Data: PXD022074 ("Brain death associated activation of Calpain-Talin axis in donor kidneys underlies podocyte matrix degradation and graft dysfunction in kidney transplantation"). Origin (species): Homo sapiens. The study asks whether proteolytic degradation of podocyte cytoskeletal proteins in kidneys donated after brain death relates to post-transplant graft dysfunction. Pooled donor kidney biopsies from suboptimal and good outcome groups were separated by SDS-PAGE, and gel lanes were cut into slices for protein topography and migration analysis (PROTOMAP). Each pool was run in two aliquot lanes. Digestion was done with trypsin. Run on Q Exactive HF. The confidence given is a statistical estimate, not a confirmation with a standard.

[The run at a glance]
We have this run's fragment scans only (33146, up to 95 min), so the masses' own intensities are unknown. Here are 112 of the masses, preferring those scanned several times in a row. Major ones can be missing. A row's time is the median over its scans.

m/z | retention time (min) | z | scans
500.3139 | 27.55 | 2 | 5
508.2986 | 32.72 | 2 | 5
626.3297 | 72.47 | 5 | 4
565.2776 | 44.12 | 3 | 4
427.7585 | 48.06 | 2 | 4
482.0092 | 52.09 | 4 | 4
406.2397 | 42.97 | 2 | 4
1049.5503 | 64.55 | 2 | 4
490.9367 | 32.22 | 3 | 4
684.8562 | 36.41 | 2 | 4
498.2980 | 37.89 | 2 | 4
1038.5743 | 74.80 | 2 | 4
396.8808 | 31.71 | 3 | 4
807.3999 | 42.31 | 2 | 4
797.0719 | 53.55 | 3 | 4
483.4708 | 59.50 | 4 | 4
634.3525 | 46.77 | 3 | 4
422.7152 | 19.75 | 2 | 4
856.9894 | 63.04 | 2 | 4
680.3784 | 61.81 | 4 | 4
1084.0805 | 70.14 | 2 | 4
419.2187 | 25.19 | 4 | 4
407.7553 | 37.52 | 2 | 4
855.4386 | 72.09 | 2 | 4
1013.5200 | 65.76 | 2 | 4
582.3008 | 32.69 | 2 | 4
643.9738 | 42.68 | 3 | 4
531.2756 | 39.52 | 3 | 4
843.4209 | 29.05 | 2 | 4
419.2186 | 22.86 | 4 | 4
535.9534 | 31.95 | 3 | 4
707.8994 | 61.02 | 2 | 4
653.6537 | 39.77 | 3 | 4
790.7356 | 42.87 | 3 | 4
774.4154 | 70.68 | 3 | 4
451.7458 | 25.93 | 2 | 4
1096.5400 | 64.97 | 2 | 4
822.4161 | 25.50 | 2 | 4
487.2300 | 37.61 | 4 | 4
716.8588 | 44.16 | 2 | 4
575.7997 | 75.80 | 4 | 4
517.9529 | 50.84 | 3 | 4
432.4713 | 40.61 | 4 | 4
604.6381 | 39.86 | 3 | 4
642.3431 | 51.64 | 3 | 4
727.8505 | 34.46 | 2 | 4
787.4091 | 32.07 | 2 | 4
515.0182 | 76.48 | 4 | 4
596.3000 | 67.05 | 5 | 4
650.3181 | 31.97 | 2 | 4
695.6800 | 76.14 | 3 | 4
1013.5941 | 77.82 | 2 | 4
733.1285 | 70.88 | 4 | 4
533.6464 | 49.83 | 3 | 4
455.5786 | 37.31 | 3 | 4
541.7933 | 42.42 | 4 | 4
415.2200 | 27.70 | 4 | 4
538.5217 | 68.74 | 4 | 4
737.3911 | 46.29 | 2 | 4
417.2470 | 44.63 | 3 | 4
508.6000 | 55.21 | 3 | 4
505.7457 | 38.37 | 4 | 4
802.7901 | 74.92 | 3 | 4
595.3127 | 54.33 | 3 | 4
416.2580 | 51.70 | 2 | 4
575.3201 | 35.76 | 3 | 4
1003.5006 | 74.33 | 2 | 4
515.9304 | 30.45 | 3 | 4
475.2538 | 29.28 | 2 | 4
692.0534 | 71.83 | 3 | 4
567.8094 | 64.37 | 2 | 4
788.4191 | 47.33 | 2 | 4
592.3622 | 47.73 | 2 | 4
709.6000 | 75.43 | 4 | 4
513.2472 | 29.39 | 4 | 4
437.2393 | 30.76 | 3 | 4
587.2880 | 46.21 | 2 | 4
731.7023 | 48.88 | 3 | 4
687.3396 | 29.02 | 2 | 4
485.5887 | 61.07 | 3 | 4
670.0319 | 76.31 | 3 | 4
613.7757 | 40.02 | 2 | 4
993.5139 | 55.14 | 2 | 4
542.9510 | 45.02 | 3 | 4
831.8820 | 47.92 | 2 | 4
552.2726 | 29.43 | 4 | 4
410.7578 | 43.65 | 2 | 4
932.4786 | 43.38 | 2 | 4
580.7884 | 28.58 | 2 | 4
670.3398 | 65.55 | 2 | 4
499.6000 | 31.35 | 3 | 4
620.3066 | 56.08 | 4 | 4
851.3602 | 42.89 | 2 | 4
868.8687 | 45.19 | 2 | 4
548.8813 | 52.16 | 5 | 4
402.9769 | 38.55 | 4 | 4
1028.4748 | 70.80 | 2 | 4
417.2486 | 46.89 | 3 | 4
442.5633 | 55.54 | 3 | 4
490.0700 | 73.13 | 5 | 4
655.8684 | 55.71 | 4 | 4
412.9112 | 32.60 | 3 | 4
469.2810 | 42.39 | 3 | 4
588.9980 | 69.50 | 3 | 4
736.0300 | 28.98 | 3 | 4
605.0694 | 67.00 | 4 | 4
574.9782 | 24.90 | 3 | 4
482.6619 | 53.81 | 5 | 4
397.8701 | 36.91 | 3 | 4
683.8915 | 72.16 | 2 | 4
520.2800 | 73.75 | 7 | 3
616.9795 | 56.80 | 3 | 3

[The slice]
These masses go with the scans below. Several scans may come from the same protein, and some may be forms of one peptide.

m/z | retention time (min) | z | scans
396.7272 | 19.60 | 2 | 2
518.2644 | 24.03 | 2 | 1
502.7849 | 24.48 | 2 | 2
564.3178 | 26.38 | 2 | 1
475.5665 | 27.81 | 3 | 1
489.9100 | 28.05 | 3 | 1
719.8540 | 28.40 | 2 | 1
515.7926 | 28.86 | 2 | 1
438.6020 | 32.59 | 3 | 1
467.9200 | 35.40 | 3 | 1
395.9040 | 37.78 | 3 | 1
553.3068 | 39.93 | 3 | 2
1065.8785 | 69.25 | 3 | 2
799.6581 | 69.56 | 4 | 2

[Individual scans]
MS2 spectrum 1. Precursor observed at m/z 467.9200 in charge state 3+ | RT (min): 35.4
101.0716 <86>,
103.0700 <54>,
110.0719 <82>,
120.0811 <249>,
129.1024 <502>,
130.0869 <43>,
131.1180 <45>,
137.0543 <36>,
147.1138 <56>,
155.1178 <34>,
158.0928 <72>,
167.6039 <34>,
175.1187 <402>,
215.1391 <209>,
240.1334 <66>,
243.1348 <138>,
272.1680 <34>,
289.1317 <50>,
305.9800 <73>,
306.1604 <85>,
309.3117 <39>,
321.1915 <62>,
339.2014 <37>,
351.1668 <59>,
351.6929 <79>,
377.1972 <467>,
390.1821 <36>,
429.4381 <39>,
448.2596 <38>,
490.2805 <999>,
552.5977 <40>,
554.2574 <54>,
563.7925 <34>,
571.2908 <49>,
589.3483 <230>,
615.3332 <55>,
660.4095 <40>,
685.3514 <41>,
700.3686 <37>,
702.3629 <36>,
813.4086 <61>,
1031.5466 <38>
Assigned peaks: [(175.1187, "y1 +R"), (306.1604, "y2 +M"), (377.1972, "y3 +A"), (490.2805, "y4 +L"), (589.3483, "y5 +V"), (243.1348, "b2 +LE"), (685.3514, "b6"), (813.4086, "b7 +Q"), (158.0928, "y1-NH3"), (289.1317, "y2-NH3"), (215.1391, "a2"), (101.0716, "Q immonium")]
Ranking:
#1 LEKAENQVLAMR (strong, 90%)

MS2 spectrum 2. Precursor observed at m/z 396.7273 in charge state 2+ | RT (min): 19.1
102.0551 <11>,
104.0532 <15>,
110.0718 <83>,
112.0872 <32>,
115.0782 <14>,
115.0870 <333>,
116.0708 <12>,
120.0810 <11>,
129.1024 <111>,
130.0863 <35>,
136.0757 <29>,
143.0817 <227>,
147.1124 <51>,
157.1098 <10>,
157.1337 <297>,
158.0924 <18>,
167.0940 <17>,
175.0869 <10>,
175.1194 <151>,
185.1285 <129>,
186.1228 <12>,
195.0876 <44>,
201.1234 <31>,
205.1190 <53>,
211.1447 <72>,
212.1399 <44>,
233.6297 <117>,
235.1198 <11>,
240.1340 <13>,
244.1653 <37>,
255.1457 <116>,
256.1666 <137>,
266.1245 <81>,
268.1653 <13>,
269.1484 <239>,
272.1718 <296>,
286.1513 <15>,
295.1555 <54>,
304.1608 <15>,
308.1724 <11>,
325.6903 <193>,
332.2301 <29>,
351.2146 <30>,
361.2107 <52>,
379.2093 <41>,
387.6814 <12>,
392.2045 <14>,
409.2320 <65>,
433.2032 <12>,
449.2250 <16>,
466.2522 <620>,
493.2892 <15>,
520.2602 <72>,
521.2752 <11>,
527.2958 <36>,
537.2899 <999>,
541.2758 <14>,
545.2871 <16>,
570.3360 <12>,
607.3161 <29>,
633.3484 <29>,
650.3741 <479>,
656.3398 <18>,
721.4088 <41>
Assigned peaks: [(175.1194, "y1 +R"), (272.1718, "y2 +P"), (409.2320, "y3 +H"), (466.2522, "y4 +G"), (233.6297, "y4²⁺"), (537.2899, "y5 +A"), (269.1484, "y5²⁺"), (650.3741, "y6 +L"), (325.6903, "y6²⁺"), (721.4088, "y7 +A"), (361.2107, "y7²⁺"), (143.0817, "b2 +AA"), (256.1666, "b3 +L"), (157.1098, "y1-H2O"), (158.0924, "y1-NH3"), (255.1457, "y2-NH3"), (392.2045, "y3-NH3"), (449.2250, "y4-NH3"), (520.2602, "y5-NH3"), (633.3484, "y6-NH3"), (115.0870, "a2"), (157.1337, "AL-CO internal"), (167.0940, "GH-CO internal"), (185.1285, "AL internal"), (195.0876, "GH internal"), (235.1198, "HP internal"), (266.1245, "AGH internal"), (379.2093, "LAGH internal"), (110.0718, "H immonium"), (112.0872, "R-NH3 immonium")]
Ranking:
#1 AALAGHPR (very strong, 99%)

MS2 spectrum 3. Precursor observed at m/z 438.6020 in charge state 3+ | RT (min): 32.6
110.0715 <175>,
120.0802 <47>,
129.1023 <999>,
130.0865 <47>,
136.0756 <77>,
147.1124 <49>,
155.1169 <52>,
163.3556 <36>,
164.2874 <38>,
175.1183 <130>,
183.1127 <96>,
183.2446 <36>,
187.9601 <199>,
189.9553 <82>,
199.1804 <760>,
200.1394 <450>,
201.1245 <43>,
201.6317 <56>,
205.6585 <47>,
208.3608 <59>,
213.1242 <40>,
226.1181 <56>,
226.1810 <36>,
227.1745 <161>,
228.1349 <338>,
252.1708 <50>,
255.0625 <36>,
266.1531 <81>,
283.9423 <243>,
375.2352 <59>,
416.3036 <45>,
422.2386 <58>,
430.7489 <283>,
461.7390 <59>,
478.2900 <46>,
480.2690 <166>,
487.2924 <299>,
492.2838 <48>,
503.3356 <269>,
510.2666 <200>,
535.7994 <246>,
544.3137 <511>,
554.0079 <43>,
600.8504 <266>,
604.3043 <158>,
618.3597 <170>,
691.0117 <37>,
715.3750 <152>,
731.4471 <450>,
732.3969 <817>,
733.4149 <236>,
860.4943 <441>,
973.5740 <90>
Assigned peaks: [(147.1124, "y1 +K"), (416.3036, "y3 +LR"), (503.3356, "y4 +S"), (252.1708, "y4²⁺"), (618.3597, "y5 +D"), (732.3969, "y6 +N"), (860.4943, "y7 +K"), (430.7489, "y7²⁺"), (973.5740, "y8 +L"), (487.2924, "y8²⁺"), (544.3137, "y9²⁺ +N"), (600.8504, "y10²⁺ +L"), (227.1745, "b2 +LL"), (129.1023, "y1-H2O"), (130.0865, "y1-NH3"), (200.1394, "y3-NH3²⁺"), (715.3750, "y6-NH3"), (422.2386, "y7-NH3²⁺"), (478.2900, "y8-H2O²⁺"), (535.7994, "y9-NH3²⁺"), (199.1804, "a2"), (183.1127, "SL-H2O internal"), (201.1245, "SL internal"), (228.1349, "LN internal")]
Ranking:
#1 LLNLKNDSLRK (very strong, 99%)

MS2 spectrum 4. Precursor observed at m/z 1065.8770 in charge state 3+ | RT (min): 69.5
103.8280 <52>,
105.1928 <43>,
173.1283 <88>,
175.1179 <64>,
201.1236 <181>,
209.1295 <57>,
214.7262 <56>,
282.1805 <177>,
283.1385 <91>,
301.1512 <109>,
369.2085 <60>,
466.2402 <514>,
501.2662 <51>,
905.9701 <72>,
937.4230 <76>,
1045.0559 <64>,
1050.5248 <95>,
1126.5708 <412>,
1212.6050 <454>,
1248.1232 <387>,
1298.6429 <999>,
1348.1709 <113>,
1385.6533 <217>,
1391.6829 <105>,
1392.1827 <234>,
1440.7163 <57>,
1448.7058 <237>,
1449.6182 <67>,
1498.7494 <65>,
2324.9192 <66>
Assigned peaks: [(175.1179, "y1 +R"), (466.2402, "y4 +SGF"), (937.4230, "y8"), (1050.5248, "y9 +I"), (1298.6429, "y11 +TF"), (1385.6533, "y12 +S"), (1498.7494, "y13 +I"), (1045.0559, "y18²⁺"), (1126.5708, "y19²⁺ +Y"), (1212.6050, "y21²⁺ +GD"), (1248.1232, "y22²⁺ +A"), (1348.1709, "y24²⁺ +VT"), (1391.6829, "y25²⁺ +S"), (1448.7058, "y26²⁺ +N"), (201.1236, "b2 +LS"), (501.2662, "b5 +VNS"), (905.9701, "b17²⁺"), (282.1805, "b3-H2O"), (173.1283, "a2"), (283.1385, "SVN-H2O internal"), (301.1512, "SVN internal"), (1392.1827, "y25²⁺ iso1")]
Ranking:
#1 LSVNSVTAGDYSRPLHISTFINELDSGFR (very strong, 99%)

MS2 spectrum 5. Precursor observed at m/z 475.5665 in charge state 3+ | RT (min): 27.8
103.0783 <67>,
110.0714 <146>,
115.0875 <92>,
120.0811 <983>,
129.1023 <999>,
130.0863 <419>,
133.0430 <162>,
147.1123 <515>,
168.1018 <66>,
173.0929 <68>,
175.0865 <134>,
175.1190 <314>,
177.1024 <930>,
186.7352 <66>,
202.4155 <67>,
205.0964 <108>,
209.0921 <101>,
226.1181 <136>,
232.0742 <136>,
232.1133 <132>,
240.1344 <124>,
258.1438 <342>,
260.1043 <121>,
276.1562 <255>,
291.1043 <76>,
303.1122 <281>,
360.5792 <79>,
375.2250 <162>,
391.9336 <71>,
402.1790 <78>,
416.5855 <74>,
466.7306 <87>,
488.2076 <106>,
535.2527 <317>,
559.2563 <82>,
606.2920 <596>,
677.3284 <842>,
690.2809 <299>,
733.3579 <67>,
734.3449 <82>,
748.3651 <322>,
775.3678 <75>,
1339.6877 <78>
Assigned peaks: [(147.1123, "y1 +K"), (276.1562, "y2 +E"), (375.2250, "y3 +V"), (535.2527, "y4 +C(cam)"), (606.2920, "y5 +A"), (205.0964, "b2 +GF"), (677.3284, "b6"), (748.3651, "b7 +A"), (129.1023, "y1-H2O"), (130.0863, "y1-NH3"), (258.1438, "y2-H2O"), (559.2563, "b5-NH3"), (177.1024, "a2"), (173.0929, "TA internal"), (232.0742, "AC(cam) internal"), (232.1133, "C(cam)V-CO internal"), (260.1043, "C(cam)V internal"), (303.1122, "AAC(cam) internal"), (402.1790, "AAC(cam)V internal"), (120.0811, "F immonium"), (133.0430, "C(cam) immonium")]
Ranking:
#1 GFNKETAAAC(cam)VEK (very strong, 99%)

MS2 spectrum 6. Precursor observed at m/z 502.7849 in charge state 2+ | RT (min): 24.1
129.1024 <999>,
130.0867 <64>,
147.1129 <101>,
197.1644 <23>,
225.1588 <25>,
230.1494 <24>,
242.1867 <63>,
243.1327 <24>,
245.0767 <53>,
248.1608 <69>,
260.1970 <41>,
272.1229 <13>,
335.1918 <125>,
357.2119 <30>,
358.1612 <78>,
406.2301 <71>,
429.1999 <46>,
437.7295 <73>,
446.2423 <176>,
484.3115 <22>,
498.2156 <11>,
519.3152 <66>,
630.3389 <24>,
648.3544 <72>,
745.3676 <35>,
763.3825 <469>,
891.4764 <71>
Assigned peaks: [(147.1129, "y1 +K"), (248.1608, "y2 +T"), (335.1918, "y3 +S"), (406.2301, "y4 +A"), (519.3152, "y5 +L"), (648.3544, "y6 +E"), (763.3825, "y7 +D"), (891.4764, "y8 +K"), (446.2423, "y8²⁺"), (242.1867, "b2 +LK"), (357.2119, "b3 +D"), (129.1024, "y1-H2O"), (130.0867, "y1-NH3"), (230.1494, "y2-H2O"), (630.3389, "y6-H2O"), (745.3676, "y7-H2O"), (437.7295, "y8-NH3²⁺"), (225.1588, "b2-NH3"), (243.1327, "EL internal"), (245.0767, "DE internal"), (358.1612, "DEL internal"), (429.1999, "DELA internal")]
Ranking:
#1 LKDELASTK (very strong, 99%)

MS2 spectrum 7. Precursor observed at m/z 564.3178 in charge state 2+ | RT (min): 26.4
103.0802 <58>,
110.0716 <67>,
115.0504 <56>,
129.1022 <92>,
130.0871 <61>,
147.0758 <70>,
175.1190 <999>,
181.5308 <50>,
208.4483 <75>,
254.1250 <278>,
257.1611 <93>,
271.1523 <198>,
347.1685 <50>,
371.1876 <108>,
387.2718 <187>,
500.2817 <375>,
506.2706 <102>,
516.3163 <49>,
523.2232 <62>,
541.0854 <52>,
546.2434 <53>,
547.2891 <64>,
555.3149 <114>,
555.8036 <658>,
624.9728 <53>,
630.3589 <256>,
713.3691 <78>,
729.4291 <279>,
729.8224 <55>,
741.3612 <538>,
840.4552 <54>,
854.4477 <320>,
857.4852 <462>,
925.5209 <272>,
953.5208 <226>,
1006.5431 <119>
Assigned peaks: [(175.1190, "y1 +R"), (387.2718, "y3 +LV"), (516.3163, "y4 +E"), (630.3589, "y5 +N"), (729.4291, "y6 +V"), (857.4852, "y7 +Q"), (271.1523, "b2 +NR"), (741.3612, "b6"), (371.1876, "b6²⁺"), (854.4477, "b7 +L"), (953.5208, "b8 +V"), (257.1611, "y2-NH3"), (840.4552, "y7-NH3"), (254.1250, "b2-NH3"), (713.3691, "a6"), (925.5209, "a8"), (555.3149, "precursor-H2O²⁺"), (555.8036, "precursor-NH3²⁺")]
Ranking:
#1 NRQVNELVR (very strong, 99%)

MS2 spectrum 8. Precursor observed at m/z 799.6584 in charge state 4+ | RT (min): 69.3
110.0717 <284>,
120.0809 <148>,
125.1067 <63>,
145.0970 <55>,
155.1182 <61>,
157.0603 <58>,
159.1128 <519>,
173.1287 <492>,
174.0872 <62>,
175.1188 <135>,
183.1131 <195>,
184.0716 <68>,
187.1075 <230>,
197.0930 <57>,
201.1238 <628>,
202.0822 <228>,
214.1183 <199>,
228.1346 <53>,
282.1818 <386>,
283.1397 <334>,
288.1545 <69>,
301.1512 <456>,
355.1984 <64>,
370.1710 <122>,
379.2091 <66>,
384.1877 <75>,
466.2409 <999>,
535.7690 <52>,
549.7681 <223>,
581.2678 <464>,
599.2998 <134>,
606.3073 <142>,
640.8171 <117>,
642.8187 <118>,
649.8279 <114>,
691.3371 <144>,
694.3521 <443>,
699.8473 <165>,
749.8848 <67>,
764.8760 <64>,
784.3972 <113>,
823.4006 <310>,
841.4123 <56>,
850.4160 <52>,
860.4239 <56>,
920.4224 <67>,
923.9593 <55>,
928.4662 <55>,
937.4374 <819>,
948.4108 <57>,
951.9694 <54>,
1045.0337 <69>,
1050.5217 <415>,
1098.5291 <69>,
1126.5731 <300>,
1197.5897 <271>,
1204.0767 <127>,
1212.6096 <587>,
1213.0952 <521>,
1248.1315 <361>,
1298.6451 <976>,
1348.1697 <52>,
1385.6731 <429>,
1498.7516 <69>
Same neutral mass as scan 4, in a different charge state and at about the same time. The peaks in common include scan 4's y11, y12, y13, y18²⁺, y19²⁺, y21²⁺, y22²⁺ and y24²⁺.
Assigned peaks: [(175.1188, "y1 +R"), (379.2091, "y3 +GF"), (466.2409, "y4 +S"), (581.2678, "y5 +D"), (694.3521, "y6 +L"), (823.4006, "y7 +E"), (937.4374, "y8 +N"), (1050.5217, "y9 +I"), (1197.5897, "y10 +F"), (599.2998, "y10²⁺"), (1298.6451, "y11 +T"), (649.8279, "y11²⁺"), (1385.6731, "y12 +S"), (1498.7516, "y13 +I"), (749.8848, "y13²⁺"), (1045.0337, "y18²⁺"), (1126.5731, "y19²⁺ +Y"), (1212.6096, "y21²⁺ +GD"), (1248.1315, "y22²⁺ +A"), (1348.1697, "y24²⁺ +VT"), (201.1238, "b2 +LS"), (920.4224, "y8-NH3"), (640.8171, "y11-H2O²⁺"), (1204.0767, "y21-NH3²⁺"), (183.1131, "b2-H2O"), (282.1818, "b3-H2O"), (173.1287, "a2"), (159.1128, "SV-CO internal"), (174.0872, "NS-CO internal"), (184.0716, "NS-H2O internal"), (187.1075, "SV internal"), (202.0822, "NS internal"), (214.1183, "VN internal"), (228.1346, "IN internal"), (283.1397, "SVN-H2O internal"), (288.1545, "SVT internal"), (301.1512, "SVN internal"), (110.0717, "H immonium"), (120.0809, "F immonium")]
Ranking:
#1 LSVNSVTAGDYSRPLHISTFINELDSGFR (very strong, 99%)

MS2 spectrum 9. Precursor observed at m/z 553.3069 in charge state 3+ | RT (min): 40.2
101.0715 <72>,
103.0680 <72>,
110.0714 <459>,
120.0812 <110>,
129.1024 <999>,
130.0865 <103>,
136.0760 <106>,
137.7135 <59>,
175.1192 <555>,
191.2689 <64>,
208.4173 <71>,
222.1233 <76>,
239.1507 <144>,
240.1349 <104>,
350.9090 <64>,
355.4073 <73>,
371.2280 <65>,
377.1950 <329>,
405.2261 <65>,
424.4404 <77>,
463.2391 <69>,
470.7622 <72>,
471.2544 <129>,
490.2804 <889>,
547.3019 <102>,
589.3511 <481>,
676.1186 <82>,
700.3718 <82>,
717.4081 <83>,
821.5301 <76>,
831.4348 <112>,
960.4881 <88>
Relative to scan 1, this peptide measures about 256.16 Da heavier. Recurring here: that scan's y1, y3, y4 and y5.
Assigned peaks: [(175.1192, "y1 +R"), (377.1950, "y3 +AM"), (490.2804, "y4 +L"), (589.3511, "y5 +V"), (717.4081, "y6 +Q"), (831.4348, "y7 +N"), (960.4881, "y8 +E"), (471.2544, "b8²⁺"), (700.3718, "y6-NH3"), (239.1507, "b2-H2O"), (240.1349, "b2-NH3"), (120.0812, "b2-H2O²⁺"), (405.2261, "b7-H2O²⁺"), (101.0715, "a1"), (547.3019, "precursor-H2O³⁺"), (371.2280, "KLE internal")]
Ranking:
#1 QKLEKAENQVLAMR (very strong, 99%)

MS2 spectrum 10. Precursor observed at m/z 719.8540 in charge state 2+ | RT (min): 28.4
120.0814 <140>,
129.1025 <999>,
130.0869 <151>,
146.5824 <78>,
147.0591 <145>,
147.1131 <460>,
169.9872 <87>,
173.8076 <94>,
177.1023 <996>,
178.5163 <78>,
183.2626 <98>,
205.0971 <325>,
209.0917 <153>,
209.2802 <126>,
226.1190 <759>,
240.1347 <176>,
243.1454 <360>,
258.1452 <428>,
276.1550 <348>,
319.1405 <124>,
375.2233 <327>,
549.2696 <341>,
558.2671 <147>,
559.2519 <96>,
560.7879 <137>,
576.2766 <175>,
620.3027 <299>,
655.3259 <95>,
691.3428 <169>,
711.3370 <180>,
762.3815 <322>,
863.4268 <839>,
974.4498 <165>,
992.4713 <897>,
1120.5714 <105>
Compared with scan 5, this peptide measures about 14.02 Da heavier. The peaks in common include scan 5's b2, y1, y2 and y3. Shifted by that mass: scan 5's y4 to 549.2696, y5 to 620.3027.
Assigned peaks: [(147.1131, "y1 +K"), (276.1550, "y2 +E"), (375.2233, "y3 +V"), (549.2696, "y4 +C(pam)"), (620.3027, "y5 +A"), (691.3428, "y6 +A"), (762.3815, "y7 +A"), (863.4268, "y8 +T"), (992.4713, "y9 +E"), (1120.5714, "y10 +K"), (560.7879, "y10²⁺"), (205.0971, "b2 +GF"), (319.1405, "b3 +N"), (576.2766, "b5 +KE"), (129.1025, "y1-H2O"), (130.0869, "y1-NH3"), (258.1452, "y2-H2O"), (558.2671, "b5-H2O"), (559.2519, "b5-NH3"), (177.1023, "a2"), (711.3370, "precursor-NH3²⁺"), (243.1454, "NK internal"), (120.0814, "F immonium")]
Ranking:
#1 GFNKETAAAC(pam)VEK (moderate, 75%)
#2 another sequence or form (very weak, 25%)

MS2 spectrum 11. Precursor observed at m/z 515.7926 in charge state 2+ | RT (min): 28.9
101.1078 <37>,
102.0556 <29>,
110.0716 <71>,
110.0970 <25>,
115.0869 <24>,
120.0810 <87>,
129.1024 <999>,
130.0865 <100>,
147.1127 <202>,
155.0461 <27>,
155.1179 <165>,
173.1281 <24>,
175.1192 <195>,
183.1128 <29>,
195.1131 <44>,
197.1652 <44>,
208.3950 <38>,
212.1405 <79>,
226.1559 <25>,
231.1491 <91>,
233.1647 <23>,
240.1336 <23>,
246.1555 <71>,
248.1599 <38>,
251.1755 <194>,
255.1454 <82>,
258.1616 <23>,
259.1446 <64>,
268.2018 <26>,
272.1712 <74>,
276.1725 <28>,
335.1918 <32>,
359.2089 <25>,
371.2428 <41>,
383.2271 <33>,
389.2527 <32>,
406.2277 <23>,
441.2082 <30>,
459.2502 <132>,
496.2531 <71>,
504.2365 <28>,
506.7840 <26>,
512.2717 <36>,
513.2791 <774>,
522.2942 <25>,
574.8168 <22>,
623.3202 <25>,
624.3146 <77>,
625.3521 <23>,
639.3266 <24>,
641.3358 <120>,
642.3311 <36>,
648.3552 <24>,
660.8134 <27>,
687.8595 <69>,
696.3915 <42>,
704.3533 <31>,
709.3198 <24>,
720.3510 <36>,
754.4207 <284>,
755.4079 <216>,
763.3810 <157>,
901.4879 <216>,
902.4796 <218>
Relative to scan 6, this peptide measures about 26.02 Da heavier. The peaks in common include scan 6's y1, y2, y3, y4, y6 and y7. Shifted by that mass: that scan's b2 to 268.2018, b3 to 383.2271.
Assigned peaks: [(147.1127, "y1 +K"), (248.1599, "y2 +T"), (335.1918, "y3 +S"), (406.2277, "y4 +A"), (648.3552, "y6 +EL"), (763.3810, "y7 +D"), (268.2018, "b2 +(+26)-LK"), (383.2271, "b3 +D"), (512.2717, "b4 +E"), (625.3521, "b5 +L"), (696.3915, "b6 +A"), (129.1024, "y1-H2O"), (130.0865, "y1-NH3"), (251.1755, "b2-NH3"), (506.7840, "precursor-H2O²⁺"), (101.1078, "K immonium"), (102.0556, "E immonium")]
Ranking:
#1 (+26)-LKDELASTK (strong, 85%)
#2 another sequence or form (very weak, 15%)
Looks chimeric with: KFLQPGSPR (2+), giving y1 175.1192, y2 272.1712, b2 276.1725, b3 389.2527, y5 513.2791, y6 641.3358, y7 754.4207, y8 901.4879

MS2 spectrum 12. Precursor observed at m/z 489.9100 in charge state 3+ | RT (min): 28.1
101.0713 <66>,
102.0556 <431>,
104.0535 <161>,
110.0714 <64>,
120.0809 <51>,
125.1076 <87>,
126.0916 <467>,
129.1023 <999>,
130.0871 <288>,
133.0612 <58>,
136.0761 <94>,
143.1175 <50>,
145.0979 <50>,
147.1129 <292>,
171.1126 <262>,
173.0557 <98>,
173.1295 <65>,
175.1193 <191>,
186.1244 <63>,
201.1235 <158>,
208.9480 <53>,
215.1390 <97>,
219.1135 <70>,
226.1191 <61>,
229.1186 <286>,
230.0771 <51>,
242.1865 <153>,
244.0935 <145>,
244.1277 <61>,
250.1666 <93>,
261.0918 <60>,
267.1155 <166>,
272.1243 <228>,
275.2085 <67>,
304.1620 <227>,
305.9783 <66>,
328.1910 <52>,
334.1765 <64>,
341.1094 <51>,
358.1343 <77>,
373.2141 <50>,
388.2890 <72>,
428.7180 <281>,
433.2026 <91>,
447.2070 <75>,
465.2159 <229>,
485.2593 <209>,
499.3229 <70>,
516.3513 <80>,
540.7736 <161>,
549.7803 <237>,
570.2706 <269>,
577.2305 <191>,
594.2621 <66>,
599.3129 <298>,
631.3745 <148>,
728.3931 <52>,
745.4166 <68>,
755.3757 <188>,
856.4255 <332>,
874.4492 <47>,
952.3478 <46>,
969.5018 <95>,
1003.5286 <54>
Assigned peaks: [(147.1129, "y1 +K"), (275.2085, "y2 +K"), (388.2890, "y3 +L"), (516.3513, "y4 +Q"), (631.3745, "y5 +D"), (745.4166, "y6 +N"), (373.2141, "y6²⁺"), (874.4492, "y7 +E"), (171.1126, "b1 +(ac)-K"), (334.1765, "b2 +Y"), (465.2159, "b3 +M"), (594.2621, "b4 +E"), (129.1023, "y1-H2O"), (130.0871, "y1-NH3"), (499.3229, "y4-NH3"), (250.1666, "y4-NH3²⁺"), (728.3931, "y6-NH3"), (447.2070, "b3-H2O"), (577.2305, "b4-NH3"), (143.1175, "a1"), (358.1343, "NDQ internal"), (101.0713, "Q immonium"), (102.0556, "E immonium"), (104.0535, "M immonium"), (136.0761, "Y immonium")]
Ranking:
#1 (ac)-KYMEENDQLKK (strong, 90%)

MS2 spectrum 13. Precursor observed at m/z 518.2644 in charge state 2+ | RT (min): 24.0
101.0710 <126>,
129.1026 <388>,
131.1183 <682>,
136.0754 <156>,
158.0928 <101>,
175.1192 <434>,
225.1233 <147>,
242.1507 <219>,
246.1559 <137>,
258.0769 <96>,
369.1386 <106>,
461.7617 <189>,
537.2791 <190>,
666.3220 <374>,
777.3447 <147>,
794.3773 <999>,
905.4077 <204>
Assigned peaks: [(175.1192, "y1 +R"), (246.1559, "y2 +A"), (537.2791, "y4 +YQ"), (666.3220, "y5 +E"), (794.3773, "y6 +Q"), (242.1507, "b2 +LQ"), (158.0928, "y1-NH3"), (905.4077, "y7-NH3"), (225.1233, "b2-NH3"), (101.0710, "Q immonium"), (136.0754, "Y immonium")]
Ranking:
#1 LQQEYQAR (very strong, 99%)

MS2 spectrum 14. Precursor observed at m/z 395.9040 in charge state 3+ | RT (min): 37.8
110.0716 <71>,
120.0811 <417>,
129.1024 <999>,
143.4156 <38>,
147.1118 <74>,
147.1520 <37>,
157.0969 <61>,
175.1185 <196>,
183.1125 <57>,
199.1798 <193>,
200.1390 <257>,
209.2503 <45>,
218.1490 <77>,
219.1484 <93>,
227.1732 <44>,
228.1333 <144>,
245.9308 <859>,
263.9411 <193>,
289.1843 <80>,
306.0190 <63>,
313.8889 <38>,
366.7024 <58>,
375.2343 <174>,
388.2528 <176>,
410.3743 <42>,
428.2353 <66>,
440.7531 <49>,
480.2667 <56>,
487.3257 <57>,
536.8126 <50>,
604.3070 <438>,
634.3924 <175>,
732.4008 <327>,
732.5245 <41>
Against scan 3, this peptide measures about 128.09 Da lighter. Recurring here: scan 3's b2. Shifted by that mass, divided by the ion's charge: that scan's y4 to 375.2343 (y3 here), y6 to 604.3070 (y5 here), y7 to 732.4008 (y6 here), y7²⁺ to 366.7024 (y6²⁺ here), y9²⁺ to 480.2667 (y8²⁺ here).
Assigned peaks: [(175.1185, "y1 +R"), (375.2343, "y3 +SL"), (604.3070, "y5 +ND"), (732.4008, "y6 +K"), (366.7024, "y6²⁺"), (480.2667, "y8²⁺ +NL"), (536.8126, "y9²⁺ +L"), (227.1732, "b2 +LL"), (440.7531, "b8-H2O²⁺"), (199.1798, "a2")]
Ranking:
#1 LLNLKNDSLR (very strong, 99%)

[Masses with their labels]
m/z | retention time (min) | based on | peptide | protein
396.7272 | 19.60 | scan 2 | AALAGHPR | PAFAH1B3
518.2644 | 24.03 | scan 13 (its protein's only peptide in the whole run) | LQQEYQAR | MIF4GD (rests on one peptide)
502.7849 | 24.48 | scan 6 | LKDELASTK | BCAP31
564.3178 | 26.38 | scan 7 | NRQVNELVR | PAFAH1B3
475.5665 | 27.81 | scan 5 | GFNKETAAAC(cam)VEK | TSN
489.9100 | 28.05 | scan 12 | (ac)-KYMEENDQLKK | BCAP31
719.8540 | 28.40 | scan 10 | GFNKETAAAC(pam)VEK (uncertain) | TSN, if the peptide is right
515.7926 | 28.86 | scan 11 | (+26)-LKDELASTK | BCAP31
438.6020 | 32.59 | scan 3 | LLNLKNDSLRK | TSN
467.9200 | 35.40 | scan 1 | LEKAENQVLAMR | BCAP31
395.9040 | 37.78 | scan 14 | LLNLKNDSLR | TSN
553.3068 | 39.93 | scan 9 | QKLEKAENQVLAMR | BCAP31
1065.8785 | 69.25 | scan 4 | LSVNSVTAGDYSRPLHISTFINELDSGFR | TSN
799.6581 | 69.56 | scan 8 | LSVNSVTAGDYSRPLHISTFINELDSGFR | TSN

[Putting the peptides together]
- Scans 1, 6, 9, 11 and 12: 4 peptides of B-cell receptor-associated protein 31 (BCAP31, P51572). These scans cover residues 149-159 and 191-213 of its 246 residues.
- Scans 2 and 7: 2 peptides of Platelet-activating factor acetylhydrolase IB subunit alpha1 (PAFAH1B3, Q15102). These scans cover residues 152-168 of its 231 residues.
- Scans 3, 4, 5, 8 and 14: 4 peptides of Translin (TSN, Q15631). These scans cover residues 154-193 and 216-228 of its 228 residues. Scan 10 may belong here too.